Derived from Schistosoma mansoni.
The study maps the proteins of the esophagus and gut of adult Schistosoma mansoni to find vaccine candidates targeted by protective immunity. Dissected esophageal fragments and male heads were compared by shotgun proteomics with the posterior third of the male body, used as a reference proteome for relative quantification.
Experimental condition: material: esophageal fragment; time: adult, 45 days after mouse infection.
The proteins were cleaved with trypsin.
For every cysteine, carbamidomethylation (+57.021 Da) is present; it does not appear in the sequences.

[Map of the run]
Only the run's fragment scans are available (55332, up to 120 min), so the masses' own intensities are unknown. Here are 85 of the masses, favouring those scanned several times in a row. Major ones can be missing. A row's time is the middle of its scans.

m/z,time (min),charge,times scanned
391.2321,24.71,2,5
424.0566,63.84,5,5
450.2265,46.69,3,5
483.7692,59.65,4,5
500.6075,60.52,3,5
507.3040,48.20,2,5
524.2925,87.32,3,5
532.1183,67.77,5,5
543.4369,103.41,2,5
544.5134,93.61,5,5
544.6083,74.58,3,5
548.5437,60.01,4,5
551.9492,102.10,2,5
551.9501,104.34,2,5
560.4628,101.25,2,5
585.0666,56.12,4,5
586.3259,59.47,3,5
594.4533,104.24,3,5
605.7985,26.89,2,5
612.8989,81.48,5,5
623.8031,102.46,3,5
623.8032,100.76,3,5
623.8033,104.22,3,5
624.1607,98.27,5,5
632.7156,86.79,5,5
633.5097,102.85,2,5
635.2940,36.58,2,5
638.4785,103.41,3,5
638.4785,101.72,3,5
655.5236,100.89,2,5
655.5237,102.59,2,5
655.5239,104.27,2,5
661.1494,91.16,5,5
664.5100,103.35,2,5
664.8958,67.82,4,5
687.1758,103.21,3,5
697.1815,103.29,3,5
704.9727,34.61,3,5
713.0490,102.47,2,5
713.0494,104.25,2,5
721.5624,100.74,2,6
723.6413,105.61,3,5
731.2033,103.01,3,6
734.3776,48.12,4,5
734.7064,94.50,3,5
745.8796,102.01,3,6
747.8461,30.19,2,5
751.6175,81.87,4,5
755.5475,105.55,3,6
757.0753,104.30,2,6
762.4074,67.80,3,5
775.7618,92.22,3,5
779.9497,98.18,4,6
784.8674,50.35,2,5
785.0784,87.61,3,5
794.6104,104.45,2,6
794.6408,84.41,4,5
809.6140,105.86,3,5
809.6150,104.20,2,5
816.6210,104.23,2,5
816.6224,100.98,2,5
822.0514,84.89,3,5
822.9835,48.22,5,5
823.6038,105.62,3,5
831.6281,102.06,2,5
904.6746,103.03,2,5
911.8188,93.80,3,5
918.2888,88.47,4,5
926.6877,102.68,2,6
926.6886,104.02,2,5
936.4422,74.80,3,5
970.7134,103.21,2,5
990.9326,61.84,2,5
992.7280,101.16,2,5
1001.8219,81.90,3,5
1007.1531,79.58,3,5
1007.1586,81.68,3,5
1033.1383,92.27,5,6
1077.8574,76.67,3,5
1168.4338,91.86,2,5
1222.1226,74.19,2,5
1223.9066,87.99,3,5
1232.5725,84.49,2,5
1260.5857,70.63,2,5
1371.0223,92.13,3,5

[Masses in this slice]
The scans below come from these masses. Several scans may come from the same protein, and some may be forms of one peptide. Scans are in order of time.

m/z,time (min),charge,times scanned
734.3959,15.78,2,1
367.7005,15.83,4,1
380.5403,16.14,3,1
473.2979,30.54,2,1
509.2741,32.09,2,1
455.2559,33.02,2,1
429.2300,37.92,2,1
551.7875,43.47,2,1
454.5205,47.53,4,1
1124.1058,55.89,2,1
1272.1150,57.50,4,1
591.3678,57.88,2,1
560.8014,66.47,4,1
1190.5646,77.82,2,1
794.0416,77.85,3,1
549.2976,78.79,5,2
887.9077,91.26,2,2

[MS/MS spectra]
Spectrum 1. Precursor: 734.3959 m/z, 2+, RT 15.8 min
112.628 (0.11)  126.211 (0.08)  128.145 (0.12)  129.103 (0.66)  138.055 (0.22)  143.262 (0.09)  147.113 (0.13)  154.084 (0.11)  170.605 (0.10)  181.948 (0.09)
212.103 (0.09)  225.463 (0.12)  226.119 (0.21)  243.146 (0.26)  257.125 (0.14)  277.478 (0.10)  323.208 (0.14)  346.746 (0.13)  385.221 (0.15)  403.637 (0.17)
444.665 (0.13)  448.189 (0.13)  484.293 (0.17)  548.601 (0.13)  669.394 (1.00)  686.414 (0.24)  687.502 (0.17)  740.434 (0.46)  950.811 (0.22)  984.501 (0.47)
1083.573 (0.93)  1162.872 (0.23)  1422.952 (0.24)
Identified fragments:
  147.113 y1 +K
  669.394 y6
  740.434 y7 +A
  984.501 y9 +DE
  1083.573 y10 +V
  257.125 b3 +AAN
  385.221 b4 +K
  484.293 b5 +V
  129.103 y1-H2O
  243.146 internal NK
  323.208 internal PPK
Best candidate: AANKVDEAPPKEAK [0.90]

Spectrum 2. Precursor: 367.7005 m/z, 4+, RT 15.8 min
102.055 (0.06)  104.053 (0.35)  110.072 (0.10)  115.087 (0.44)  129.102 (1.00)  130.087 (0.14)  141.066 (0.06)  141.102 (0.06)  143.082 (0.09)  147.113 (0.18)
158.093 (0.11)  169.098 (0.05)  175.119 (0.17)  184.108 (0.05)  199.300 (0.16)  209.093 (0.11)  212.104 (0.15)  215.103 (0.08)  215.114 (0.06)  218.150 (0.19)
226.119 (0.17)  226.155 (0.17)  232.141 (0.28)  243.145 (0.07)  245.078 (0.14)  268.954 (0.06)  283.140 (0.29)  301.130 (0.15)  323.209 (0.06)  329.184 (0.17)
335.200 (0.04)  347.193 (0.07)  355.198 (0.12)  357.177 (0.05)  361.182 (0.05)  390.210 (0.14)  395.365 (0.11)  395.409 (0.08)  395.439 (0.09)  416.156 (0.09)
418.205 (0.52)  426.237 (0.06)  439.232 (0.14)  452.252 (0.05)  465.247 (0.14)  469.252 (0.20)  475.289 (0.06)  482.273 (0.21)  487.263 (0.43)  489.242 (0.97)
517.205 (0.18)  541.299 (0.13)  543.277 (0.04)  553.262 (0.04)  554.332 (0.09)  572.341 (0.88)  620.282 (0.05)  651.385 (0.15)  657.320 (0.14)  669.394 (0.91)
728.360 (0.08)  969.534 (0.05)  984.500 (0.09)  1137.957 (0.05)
The same neutral mass as scan 1, in a different charge state and at about the same time. Shared peaks include that scan's y1, y6 and y9.
Identified fragments:
  147.113 y1 +K
  218.150 y2 +A
  347.193 y3 +E
  475.289 y4 +K
  572.341 y5 +P
  669.394 y6 +P
  335.200 y6++
  984.500 y9 +DEA
  143.082 b2 +AA
  728.360 b7
  129.102 y1-H2O
  130.087 y1-NH3
  329.184 y3-H2O
  554.332 y5-H2O
  651.385 y6-H2O
  426.237 y8-H2O++
  184.108 b4-H2O++
  115.087 a2
  323.209 internal PPK
  355.198 internal PKE
  452.252 internal PPKE
  102.055 imm(E)
Best candidate: AANKVDEAPPKEAK [0.99]
Probable co-eluting peptide: YHDTPPSQR (3+), giving y1 175.119, b2 301.130, y3 390.210, b3 416.156, y4 487.263, b4 517.205

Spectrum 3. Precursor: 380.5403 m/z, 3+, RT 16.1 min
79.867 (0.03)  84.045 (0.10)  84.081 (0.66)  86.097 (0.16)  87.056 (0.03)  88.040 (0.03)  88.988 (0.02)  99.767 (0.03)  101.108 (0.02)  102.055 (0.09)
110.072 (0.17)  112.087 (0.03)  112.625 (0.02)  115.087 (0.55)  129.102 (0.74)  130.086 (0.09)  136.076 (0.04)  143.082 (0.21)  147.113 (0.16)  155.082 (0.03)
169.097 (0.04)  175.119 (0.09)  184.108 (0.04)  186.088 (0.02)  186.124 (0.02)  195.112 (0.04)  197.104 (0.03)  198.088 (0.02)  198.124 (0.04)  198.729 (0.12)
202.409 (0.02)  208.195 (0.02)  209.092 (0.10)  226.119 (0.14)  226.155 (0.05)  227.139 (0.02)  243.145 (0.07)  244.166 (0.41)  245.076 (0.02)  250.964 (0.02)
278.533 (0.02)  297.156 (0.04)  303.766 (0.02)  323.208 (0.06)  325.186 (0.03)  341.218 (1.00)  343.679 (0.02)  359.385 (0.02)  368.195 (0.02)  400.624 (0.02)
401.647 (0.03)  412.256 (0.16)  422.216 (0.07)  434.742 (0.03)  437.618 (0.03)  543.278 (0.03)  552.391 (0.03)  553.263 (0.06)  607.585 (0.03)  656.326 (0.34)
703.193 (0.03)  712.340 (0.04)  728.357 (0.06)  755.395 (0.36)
Against scan 2, the neutral mass is about 328.17 Da lighter. Recurring here: that scan's b2, b7 and y1. Moved by the same mass: scan 2's y5 to 244.166 (y2 here), y6 to 341.218 (y3 here), y9 to 656.326 (y6 here).
Identified fragments:
  147.113 y1 +K
  244.166 y2 +P
  341.218 y3 +P
  412.256 y4 +A
  656.326 y6 +DE
  755.395 y7 +V
  143.082 b2 +AA
  728.357 b7
  129.102 y1-H2O
  130.086 y1-NH3
  226.155 y2-H2O
  227.139 y2-NH3
  323.208 y3-H2O
  368.195 b4-NH3
  184.108 b4-H2O++
  115.087 a2
  169.097 internal AP
  186.088 internal AN
  195.112 internal PP
  243.145 internal NK
  245.076 internal DE
  84.045 imm(E-H2O)
  84.081 imm(K-NH3)
  87.056 imm(N)
  88.040 imm(D)
  101.108 imm(K)
  102.055 imm(E)
Best candidate: AANKVDEAPPK [0.99]

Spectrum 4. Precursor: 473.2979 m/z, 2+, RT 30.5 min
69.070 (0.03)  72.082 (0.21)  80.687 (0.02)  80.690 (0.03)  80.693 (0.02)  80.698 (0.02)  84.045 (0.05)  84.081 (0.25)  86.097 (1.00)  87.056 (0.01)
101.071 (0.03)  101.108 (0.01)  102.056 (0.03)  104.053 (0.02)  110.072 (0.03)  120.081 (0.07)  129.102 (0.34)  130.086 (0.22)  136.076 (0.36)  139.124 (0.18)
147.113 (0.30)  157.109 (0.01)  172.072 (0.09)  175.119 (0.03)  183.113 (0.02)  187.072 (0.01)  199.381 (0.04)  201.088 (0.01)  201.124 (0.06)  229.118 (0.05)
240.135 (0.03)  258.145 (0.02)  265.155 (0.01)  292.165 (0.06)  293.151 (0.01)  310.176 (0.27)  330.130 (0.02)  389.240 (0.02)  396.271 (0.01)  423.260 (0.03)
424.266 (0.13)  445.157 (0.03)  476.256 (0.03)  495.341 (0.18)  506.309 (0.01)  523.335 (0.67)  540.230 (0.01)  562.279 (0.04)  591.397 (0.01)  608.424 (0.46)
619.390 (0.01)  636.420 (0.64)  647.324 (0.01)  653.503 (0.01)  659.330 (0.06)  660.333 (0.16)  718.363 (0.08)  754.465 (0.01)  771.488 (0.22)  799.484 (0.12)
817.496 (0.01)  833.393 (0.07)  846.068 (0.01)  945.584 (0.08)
Identified fragments:
  147.113 y1 +K
  310.176 y2 +Y
  423.260 y3 +I
  424.266 b4
  523.335 b5 +V
  636.420 b6 +I
  799.484 b7 +Y
  129.102 y1-H2O
  130.086 y1-NH3
  292.165 y2-H2O
  293.151 y2-NH3
  506.309 b5-NH3
  619.390 b6-NH3
  396.271 a4
  495.341 a5
  608.424 a6
  771.488 a7
  945.584 precursor
  72.082 imm(V)
  84.081 imm(K-NH3)
  86.097 imm(L/I)
  101.108 imm(K)
  136.076 imm(Y)
Best candidate: RGPIVIYK [0.99]
Probable co-eluting peptide: LDAEEIEK (2+), giving b2 229.118, y3 389.240, y5 647.324, y6 718.363, y7 833.393

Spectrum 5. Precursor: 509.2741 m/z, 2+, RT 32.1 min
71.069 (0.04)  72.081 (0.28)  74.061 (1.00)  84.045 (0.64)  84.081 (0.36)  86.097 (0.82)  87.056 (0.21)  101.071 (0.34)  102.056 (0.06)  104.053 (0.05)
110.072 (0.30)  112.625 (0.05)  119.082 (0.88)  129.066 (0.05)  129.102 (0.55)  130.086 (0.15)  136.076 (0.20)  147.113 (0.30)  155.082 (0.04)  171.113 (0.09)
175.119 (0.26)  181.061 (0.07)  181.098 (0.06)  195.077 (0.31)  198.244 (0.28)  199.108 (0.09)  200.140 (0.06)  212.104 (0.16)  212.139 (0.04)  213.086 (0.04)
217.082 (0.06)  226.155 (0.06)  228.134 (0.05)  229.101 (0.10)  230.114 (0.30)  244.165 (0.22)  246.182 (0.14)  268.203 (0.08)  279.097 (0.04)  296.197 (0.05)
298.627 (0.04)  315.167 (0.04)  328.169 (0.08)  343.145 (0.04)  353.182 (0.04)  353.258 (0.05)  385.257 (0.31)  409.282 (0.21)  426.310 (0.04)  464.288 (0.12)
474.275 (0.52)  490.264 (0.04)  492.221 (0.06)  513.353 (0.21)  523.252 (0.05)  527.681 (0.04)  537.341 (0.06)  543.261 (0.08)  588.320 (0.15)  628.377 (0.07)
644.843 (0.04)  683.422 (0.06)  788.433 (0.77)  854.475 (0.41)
Identified fragments:
  147.113 y1 +K
  246.182 y2 +V
  474.275 y4 +PM
  588.320 y5 +N
  788.433 y7 +SL
  230.114 b2 +TQ
  129.102 y1-H2O
  130.086 y1-NH3
  212.104 b2-H2O
  213.086 b2-NH3
  74.061 a1
  315.167 internal SLN
  328.169 internal PMV
  343.145 internal NPM
  72.081 imm(V)
  84.045 imm(Q-NH3)
  84.081 imm(K-NH3)
  86.097 imm(L/I)
  87.056 imm(N)
  101.071 imm(Q)
  104.053 imm(M)
Best candidate: TQSLNPMVK [0.99]

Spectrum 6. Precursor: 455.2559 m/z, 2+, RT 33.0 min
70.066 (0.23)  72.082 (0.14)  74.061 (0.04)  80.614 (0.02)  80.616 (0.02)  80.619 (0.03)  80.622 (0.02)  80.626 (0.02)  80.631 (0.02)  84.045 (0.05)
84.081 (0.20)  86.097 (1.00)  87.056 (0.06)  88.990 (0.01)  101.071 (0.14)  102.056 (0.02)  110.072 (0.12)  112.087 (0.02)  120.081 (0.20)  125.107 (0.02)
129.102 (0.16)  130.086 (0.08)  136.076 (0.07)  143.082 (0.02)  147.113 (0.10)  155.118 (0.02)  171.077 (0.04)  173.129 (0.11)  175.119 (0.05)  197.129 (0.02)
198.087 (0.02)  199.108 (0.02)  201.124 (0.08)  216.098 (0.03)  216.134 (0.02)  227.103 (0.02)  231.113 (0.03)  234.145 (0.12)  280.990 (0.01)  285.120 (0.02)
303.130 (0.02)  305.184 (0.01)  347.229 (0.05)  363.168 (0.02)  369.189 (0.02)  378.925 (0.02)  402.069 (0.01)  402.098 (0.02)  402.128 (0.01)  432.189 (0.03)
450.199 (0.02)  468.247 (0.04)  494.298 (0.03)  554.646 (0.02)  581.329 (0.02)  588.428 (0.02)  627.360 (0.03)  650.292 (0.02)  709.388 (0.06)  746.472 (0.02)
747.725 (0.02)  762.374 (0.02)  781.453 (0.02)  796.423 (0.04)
Identified fragments:
  147.113 y1 +K
  234.145 y2 +S
  347.229 y3 +I
  494.298 y4 +F
  709.388 y6 +NT
  796.423 y7 +S
  201.124 b2 +LS
  129.102 y1-H2O
  130.086 y1-NH3
  216.134 y2-H2O
  173.129 a2
  198.087 internal NT-H2O
  216.098 internal NT
  285.120 internal SNT-H2O
  303.130 internal SNT
  363.168 internal NTF
  450.199 internal SNTF
  74.061 imm(T)
  84.081 imm(K-NH3)
  86.097 imm(L/I)
  87.056 imm(N)
  120.081 imm(F)
Best candidate: LSNTFISK [0.99]

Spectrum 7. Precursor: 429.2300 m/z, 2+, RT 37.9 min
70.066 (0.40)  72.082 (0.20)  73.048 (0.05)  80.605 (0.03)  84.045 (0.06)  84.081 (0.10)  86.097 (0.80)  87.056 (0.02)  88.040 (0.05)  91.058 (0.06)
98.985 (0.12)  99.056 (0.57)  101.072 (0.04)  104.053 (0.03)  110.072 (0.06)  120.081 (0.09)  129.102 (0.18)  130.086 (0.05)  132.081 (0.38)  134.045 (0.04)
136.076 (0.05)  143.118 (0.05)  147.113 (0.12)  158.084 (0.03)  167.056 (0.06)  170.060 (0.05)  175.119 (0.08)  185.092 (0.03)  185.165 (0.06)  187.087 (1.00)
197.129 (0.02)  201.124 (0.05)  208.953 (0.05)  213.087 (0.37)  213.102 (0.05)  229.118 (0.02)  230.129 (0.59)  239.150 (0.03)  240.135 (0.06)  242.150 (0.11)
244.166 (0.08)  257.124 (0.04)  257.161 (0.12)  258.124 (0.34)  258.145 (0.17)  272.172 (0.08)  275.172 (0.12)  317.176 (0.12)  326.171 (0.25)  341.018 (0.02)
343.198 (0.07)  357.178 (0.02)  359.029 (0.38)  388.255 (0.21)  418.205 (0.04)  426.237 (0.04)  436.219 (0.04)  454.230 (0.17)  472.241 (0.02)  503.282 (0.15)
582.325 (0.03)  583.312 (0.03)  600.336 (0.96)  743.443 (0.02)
Identified fragments:
  147.113 y1 +K
  275.172 y2 +Q
  388.255 y3 +I
  503.282 y4 +D
  600.336 y5 +P
  258.124 b2 +AW
  129.102 y1-H2O
  130.086 y1-NH3
  257.161 y2-H2O
  258.145 y2-NH3
  582.325 y5-H2O
  583.312 y5-NH3
  230.129 a2
  185.092 internal PD-CO
  201.124 internal DI-CO
  213.087 internal PD
  229.118 internal DI
  242.150 internal IQ
  326.171 internal PDI
  357.178 internal DIQ
  454.230 internal PDIQ
  70.066 imm(P)
  84.045 imm(Q-NH3)
  84.081 imm(K-NH3)
  86.097 imm(L/I)
  88.040 imm(D)
  101.072 imm(Q)
Best candidate: AWPDIQK [0.99]

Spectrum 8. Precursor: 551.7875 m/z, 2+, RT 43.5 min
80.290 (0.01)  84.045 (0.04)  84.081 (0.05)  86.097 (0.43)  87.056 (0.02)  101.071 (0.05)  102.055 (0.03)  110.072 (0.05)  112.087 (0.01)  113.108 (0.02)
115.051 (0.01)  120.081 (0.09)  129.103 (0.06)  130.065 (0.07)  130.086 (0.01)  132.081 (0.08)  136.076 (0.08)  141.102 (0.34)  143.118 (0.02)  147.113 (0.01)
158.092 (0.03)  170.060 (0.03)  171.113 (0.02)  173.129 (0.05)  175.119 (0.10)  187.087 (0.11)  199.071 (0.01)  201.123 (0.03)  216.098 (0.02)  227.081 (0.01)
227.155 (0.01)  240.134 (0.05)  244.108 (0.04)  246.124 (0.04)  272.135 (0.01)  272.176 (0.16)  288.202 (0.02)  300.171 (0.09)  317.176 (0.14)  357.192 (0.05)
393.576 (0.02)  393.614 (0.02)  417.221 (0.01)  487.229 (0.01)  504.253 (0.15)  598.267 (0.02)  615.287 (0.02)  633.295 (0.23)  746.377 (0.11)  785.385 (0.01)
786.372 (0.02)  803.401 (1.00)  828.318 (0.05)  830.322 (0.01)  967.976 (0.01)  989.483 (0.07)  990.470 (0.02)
Identified fragments:
  175.119 y1 +R
  417.221 y3 +QN
  504.253 y4 +S
  633.295 y5 +E
  746.377 y6 +I
  803.401 y7 +G
  989.483 y8 +W
  300.171 b2 +LW
  357.192 b3 +G
  158.092 y1-NH3
  272.135 y2-NH3
  487.229 y4-NH3
  615.287 y5-H2O
  785.385 y7-H2O
  786.372 y7-NH3
  272.176 a2
  143.118 internal GI-CO
  171.113 internal GI
  216.098 internal SQ
  244.108 internal WG
  84.045 imm(E-H2O)
  86.097 imm(L/I)
  87.056 imm(N)
  101.071 imm(Q)
  102.055 imm(E)
  112.087 imm(R-NH3)
Best candidate: LWGIESQNR [0.99]

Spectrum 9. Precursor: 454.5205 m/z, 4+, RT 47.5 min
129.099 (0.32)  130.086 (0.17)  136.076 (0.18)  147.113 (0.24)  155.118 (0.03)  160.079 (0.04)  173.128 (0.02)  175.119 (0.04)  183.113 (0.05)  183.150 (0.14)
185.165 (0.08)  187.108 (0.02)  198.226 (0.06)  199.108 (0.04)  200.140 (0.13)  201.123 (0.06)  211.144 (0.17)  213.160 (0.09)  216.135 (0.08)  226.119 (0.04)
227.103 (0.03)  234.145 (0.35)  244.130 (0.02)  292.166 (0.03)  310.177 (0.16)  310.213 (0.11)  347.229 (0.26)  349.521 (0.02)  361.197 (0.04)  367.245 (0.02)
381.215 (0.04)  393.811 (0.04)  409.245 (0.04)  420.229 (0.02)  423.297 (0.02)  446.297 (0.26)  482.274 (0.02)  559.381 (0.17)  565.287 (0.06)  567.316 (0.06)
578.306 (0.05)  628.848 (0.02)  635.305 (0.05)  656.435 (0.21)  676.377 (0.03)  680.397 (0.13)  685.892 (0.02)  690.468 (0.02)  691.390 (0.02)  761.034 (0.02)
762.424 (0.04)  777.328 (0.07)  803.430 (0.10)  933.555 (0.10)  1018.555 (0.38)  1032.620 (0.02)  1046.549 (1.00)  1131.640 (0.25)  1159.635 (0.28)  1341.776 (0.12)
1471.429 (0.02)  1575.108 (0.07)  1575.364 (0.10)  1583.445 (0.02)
Identified fragments:
  147.113 y1 +K
  234.145 y2 +S
  347.229 y3 +L
  446.297 y4 +V
  559.381 y5 +L
  656.435 y6 +P
  565.287 b5
  361.197 b6++ +R
  1046.549 b9 +VPE
  349.521 b9+++
  1159.635 b10 +L
  628.848 b11++ +P
  130.086 y1-NH3
  216.135 y2-H2O
  803.430 b7-NH3
  1018.555 a9
  1131.640 a10
  173.128 internal LS-CO
  183.113 internal LS-H2O
  183.150 internal LP-CO
  185.165 internal LV-CO
  199.108 internal PE-CO
  201.123 internal LS
  211.144 internal LP
  213.160 internal LV
  227.103 internal PE
  310.213 internal PLV
  423.297 internal LPLV
  482.274 internal RVPE
Best candidate: GHRVDRVPELPLVLSK [0.99]

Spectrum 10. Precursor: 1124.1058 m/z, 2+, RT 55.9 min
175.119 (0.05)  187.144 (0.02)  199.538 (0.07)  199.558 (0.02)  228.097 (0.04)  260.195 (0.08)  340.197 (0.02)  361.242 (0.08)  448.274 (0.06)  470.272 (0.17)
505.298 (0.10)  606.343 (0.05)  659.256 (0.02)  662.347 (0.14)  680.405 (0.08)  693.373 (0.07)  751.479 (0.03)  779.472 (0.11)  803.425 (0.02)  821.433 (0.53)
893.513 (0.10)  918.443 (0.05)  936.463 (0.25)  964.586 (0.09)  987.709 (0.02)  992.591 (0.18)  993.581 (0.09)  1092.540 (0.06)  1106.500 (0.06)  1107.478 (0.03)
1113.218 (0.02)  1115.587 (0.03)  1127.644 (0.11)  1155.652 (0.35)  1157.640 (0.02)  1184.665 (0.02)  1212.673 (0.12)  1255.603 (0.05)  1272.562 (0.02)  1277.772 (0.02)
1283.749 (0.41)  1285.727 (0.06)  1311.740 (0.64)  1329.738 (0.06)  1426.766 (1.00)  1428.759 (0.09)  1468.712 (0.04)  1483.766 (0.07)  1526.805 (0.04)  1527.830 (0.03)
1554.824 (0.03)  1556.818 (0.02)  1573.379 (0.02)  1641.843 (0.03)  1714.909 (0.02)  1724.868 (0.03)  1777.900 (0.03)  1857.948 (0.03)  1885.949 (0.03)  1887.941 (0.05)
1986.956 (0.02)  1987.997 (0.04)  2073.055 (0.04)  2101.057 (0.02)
Identified fragments:
  260.195 y2 +IK
  361.242 y3 +T
  448.274 y4 +S
  505.298 y5 +G
  606.343 y6 +T
  693.373 y7 +S
  821.433 y9 +GA
  993.581 b9
  1426.766 b13
  1483.766 b14 +G
  1554.824 b15 +A
  1641.843 b16 +S
  1987.997 b20
  2101.057 b21 +I
  803.425 y9-H2O
  918.443 y10-NH3
  1724.868 b17-H2O
  1115.587 precursor-NH3++
Best candidate: [Carbamyl]-AVTRPIVNVYGVNGASTGSTIK [0.30]

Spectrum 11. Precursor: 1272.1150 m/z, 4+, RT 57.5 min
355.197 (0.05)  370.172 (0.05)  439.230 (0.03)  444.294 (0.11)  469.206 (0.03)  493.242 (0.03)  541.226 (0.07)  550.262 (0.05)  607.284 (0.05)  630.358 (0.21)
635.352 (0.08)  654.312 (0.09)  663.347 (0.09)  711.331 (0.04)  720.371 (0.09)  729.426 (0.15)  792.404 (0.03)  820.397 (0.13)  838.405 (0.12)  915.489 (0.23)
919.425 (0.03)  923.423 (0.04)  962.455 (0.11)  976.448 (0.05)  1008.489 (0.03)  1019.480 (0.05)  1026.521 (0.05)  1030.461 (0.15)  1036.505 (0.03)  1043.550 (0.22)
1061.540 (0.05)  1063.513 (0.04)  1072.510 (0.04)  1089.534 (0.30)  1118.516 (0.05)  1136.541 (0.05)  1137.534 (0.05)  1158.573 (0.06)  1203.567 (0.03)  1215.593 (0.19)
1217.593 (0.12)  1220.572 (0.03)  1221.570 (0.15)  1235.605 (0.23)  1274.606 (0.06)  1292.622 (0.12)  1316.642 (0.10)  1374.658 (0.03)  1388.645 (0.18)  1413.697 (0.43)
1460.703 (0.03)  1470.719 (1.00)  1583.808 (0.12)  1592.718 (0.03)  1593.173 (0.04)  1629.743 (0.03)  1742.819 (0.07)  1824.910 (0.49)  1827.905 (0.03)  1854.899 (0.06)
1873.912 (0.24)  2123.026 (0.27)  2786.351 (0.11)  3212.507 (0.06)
Identified fragments: -
Best candidate: none found

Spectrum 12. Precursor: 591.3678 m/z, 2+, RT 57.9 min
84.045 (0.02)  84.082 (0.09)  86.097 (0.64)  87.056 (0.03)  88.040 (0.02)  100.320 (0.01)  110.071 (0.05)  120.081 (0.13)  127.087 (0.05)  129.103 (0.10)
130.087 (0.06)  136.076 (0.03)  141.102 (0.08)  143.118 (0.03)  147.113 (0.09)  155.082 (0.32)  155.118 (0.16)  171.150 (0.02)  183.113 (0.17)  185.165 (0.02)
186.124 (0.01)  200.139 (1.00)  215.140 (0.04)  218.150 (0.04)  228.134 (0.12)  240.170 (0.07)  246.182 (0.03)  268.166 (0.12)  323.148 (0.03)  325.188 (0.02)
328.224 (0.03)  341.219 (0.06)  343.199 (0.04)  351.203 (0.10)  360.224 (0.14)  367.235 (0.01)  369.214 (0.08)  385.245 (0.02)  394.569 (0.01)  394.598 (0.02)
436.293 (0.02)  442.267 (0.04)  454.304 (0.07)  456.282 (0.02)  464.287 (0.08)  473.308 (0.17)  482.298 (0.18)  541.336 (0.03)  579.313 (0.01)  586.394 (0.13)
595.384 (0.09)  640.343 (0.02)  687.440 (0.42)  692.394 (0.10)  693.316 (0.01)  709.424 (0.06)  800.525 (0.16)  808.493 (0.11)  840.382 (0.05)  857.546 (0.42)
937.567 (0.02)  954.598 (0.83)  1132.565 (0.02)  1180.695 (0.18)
Identified fragments:
  147.113 y1 +K
  246.182 y2 +V
  360.224 y3 +N
  473.308 y4 +I
  586.394 y5 +L
  687.440 y6 +T
  800.525 y7 +I
  857.546 y8 +G
  954.598 y9 +P
  228.134 b2 +NI
  325.188 b3 +P
  709.424 b7
  129.103 y1-H2O
  130.087 y1-NH3
  343.199 y3-NH3
  456.282 y4-NH3
  937.567 y9-NH3
  579.313 b6-NH3
  692.394 b7-NH3
  87.056 a1
  200.139 a2
  127.087 internal PG-CO
  155.082 internal PG
  215.140 internal IT
  268.166 internal IPG
  328.224 internal ITL
  341.219 internal LIN
  369.214 internal PGIT
  385.245 internal GITL
  442.267 internal TLIN
  482.298 internal PGITL
  595.384 internal PGITLI
  84.082 imm(K-NH3)
  86.097 imm(L/I)
Best candidate: NIPGITLINVK [0.99]
Probable co-eluting peptide: GHQMPAAFLVVASGLDKHGLDAK (4+), giving y2 218.150, b3 323.148, y6 640.343, b7 693.316, b8 840.382

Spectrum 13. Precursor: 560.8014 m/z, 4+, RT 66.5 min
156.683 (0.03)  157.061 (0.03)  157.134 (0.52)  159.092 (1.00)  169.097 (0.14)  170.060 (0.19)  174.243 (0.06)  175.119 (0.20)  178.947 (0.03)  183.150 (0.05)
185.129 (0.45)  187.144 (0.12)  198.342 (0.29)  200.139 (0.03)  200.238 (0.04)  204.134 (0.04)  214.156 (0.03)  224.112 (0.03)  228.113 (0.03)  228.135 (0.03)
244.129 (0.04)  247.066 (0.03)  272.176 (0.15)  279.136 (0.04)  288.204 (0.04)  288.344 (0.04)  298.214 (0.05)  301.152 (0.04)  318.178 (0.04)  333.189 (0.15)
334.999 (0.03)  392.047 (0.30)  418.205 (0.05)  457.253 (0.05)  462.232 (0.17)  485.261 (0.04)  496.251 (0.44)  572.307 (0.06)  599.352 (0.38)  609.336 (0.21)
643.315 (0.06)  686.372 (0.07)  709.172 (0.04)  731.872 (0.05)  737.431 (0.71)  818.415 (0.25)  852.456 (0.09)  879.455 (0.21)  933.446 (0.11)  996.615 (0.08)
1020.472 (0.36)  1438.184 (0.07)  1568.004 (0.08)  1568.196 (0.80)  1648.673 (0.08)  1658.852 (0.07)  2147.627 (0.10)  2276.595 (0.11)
Identified fragments:
  175.119 y1 +R
  333.189 y3 +GT
  496.251 y4 +Y
  609.336 y5 +L
  737.431 y6 +K
  852.456 y7 +D
  185.129 b2 +LA
  298.214 b3 +I
  157.134 a2
  244.129 internal DK
  159.092 imm(W)
Best candidate: LAIWSDSAFRQLDKLYGTR [0.90]

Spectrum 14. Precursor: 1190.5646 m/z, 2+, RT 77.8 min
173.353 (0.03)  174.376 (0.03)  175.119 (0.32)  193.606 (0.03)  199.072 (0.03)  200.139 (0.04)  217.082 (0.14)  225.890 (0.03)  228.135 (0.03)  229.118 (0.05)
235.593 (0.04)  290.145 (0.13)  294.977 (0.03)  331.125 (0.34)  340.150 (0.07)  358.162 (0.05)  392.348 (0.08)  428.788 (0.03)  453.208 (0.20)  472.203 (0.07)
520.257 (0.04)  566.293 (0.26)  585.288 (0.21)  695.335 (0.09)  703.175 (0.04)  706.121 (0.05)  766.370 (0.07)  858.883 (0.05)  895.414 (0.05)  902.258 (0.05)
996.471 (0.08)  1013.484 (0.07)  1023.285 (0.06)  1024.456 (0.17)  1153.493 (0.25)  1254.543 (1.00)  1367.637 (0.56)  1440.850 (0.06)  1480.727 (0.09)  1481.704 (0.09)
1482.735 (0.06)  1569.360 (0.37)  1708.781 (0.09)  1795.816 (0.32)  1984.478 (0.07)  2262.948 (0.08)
Identified fragments:
  175.119 y1 +R
  290.145 y2 +D
  453.208 y3 +Y
  566.293 y4 +L
  695.335 y5 +E
  766.370 y6 +A
  895.414 y7 +E
  1024.456 y8 +E
  1153.493 y9 +E
  1254.543 y10 +T
  1367.637 y11 +I
  1480.727 y12 +L
  1708.781 y14 +NN
  1795.816 y15 +S
  229.118 b2 +[Acetyl]-VS
  358.162 b3 +E
  472.203 b4 +N
  585.288 b5 +L
  1013.484 b9
  340.150 b3-H2O
  996.471 b9-NH3
  199.072 internal SE-H2O
  200.139 internal NL-CO
  217.082 internal SE
  228.135 internal NL
  331.125 internal SEN
Best candidate: [Acetyl]-VSENLSNNLITEEEAELYDR [0.99]

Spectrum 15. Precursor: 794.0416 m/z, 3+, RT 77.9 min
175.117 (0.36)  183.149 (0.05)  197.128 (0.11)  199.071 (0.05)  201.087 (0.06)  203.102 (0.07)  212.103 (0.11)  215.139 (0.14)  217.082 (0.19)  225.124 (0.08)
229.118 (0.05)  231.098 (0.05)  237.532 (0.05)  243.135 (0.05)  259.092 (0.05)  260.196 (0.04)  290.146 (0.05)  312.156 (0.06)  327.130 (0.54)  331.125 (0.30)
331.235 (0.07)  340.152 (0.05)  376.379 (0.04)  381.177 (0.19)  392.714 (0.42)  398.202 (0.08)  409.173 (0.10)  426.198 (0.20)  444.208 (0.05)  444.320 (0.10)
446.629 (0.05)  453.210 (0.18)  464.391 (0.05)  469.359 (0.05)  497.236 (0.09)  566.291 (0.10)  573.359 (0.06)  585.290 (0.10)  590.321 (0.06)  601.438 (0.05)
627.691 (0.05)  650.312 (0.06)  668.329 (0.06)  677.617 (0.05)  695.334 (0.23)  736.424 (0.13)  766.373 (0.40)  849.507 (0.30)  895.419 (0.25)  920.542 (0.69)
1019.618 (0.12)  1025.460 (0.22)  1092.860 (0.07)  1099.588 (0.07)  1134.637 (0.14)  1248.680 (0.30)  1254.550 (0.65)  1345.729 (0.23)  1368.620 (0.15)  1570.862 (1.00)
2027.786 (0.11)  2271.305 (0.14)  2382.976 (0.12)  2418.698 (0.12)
The same neutral mass as scan 14, at another charge and at about the same time. Shared peaks include scan 14's y1, y2, y3, y4, y5, y6, y7 and y10.
Identified fragments:
  175.117 y1 +R
  290.146 y2 +D
  453.210 y3 +Y
  566.291 y4 +L
  695.334 y5 +E
  766.373 y6 +A
  895.419 y7 +E
  1254.550 y10 +TEE
  229.118 b2 +[Acetyl]-VS
  585.290 b5 +ENL
  340.152 b3-H2O
  331.125 internal SEN
  444.208 internal SENL
Best candidate: [Acetyl]-VSENLSNNLITEEEAELYDR [0.99]

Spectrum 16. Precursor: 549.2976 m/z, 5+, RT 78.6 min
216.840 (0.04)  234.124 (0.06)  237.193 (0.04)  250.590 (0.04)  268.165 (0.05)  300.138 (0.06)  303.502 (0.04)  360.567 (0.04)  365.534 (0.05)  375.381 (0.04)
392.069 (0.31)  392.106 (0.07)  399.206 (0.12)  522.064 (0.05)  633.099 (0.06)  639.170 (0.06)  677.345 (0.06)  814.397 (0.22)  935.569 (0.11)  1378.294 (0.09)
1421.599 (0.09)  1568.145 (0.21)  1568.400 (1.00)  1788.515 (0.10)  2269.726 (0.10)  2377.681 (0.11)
Identified fragments:
  677.345 y5
  814.397 y6 +H
  300.138 b3 +MPA
  399.206 b4 +V
Best candidate: MPAVFTTPLRLDLLNFVHDQMRK [0.60]

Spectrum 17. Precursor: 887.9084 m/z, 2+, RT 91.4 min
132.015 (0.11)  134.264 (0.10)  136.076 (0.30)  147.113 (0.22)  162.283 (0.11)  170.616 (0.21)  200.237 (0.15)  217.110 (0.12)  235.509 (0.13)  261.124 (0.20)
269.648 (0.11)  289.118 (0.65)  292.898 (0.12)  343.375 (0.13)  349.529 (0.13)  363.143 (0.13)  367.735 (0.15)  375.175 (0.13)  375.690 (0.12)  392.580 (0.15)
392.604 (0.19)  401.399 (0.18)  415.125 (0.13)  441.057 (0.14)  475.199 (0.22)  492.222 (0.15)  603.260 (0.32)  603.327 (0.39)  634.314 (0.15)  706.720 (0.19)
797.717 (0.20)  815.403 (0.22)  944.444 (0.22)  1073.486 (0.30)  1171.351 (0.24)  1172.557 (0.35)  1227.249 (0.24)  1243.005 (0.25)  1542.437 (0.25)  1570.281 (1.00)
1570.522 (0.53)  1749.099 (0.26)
Identified fragments: -
Best candidate: no reliable match

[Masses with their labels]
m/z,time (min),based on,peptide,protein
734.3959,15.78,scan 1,AANKVDEAPPKEAK,Putative 60s ribosomal protein L4 (G4VJ35)
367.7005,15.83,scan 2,AANKVDEAPPKEAK,Putative 60s ribosomal protein L4 (G4VJ35)
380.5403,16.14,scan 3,AANKVDEAPPK,Putative 60s ribosomal protein L4 (G4VJ35)
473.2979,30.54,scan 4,RGPIVIYK,Putative 60s ribosomal protein L4 (G4VJ35)
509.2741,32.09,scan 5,TQSLNPMVK,SUMO-activating enzyme subunit 1 (G4VBY2)
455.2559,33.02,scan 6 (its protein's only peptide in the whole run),LSNTFISK,Pinin (A0A3Q0KUH4) (rests on one peptide)
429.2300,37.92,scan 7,AWPDIQK,Putative 60s ribosomal protein L4 (G4VJ35)
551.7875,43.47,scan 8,LWGIESQNR,SUMO-activating enzyme subunit 1 (G4VBY2)
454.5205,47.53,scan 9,GHRVDRVPELPLVLSK,Putative 60s ribosomal protein L4 (G4VJ35)
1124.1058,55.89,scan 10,[Carbamyl]-AVTRPIVNVYGVNGASTGSTIK (only a guess),"Putative 60s ribosomal protein L4 (G4VJ35), if the peptide is right"
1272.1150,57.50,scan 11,unknown,-
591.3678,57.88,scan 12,NIPGITLINVK,Putative 60s ribosomal protein L4 (G4VJ35)
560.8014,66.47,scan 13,LAIWSDSAFRQLDKLYGTR,Putative 60s ribosomal protein L4 (G4VJ35)
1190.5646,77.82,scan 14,[Acetyl]-VSENLSNNLITEEEAELYDR,SUMO-activating enzyme subunit 1 (G4VBY2)
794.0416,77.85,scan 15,[Acetyl]-VSENLSNNLITEEEAELYDR,SUMO-activating enzyme subunit 1 (G4VBY2)
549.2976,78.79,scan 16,MPAVFTTPLRLDLLNFVHDQMRK (uncertain),"Putative 60s ribosomal protein L4 (G4VJ35), if the peptide is right"
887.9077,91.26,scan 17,unknown,-

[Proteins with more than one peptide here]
- Scans 1, 2, 3, 4, 7, 9, 12 and 13: 7 peptides of Putative 60s ribosomal protein L4 (G4VJ35). These scans cover residues 141-156, 176-182, 205-212, 223-233, 249-267 and 357-370 of its 375 residues. Scans 10 and 16 may belong here too.
- Scans 5, 8, 14 and 15: 3 peptides of SUMO-activating enzyme subunit 1 (G4VBY2). These scans cover residues 2-21, 25-33 and 99-107 of its 352 residues.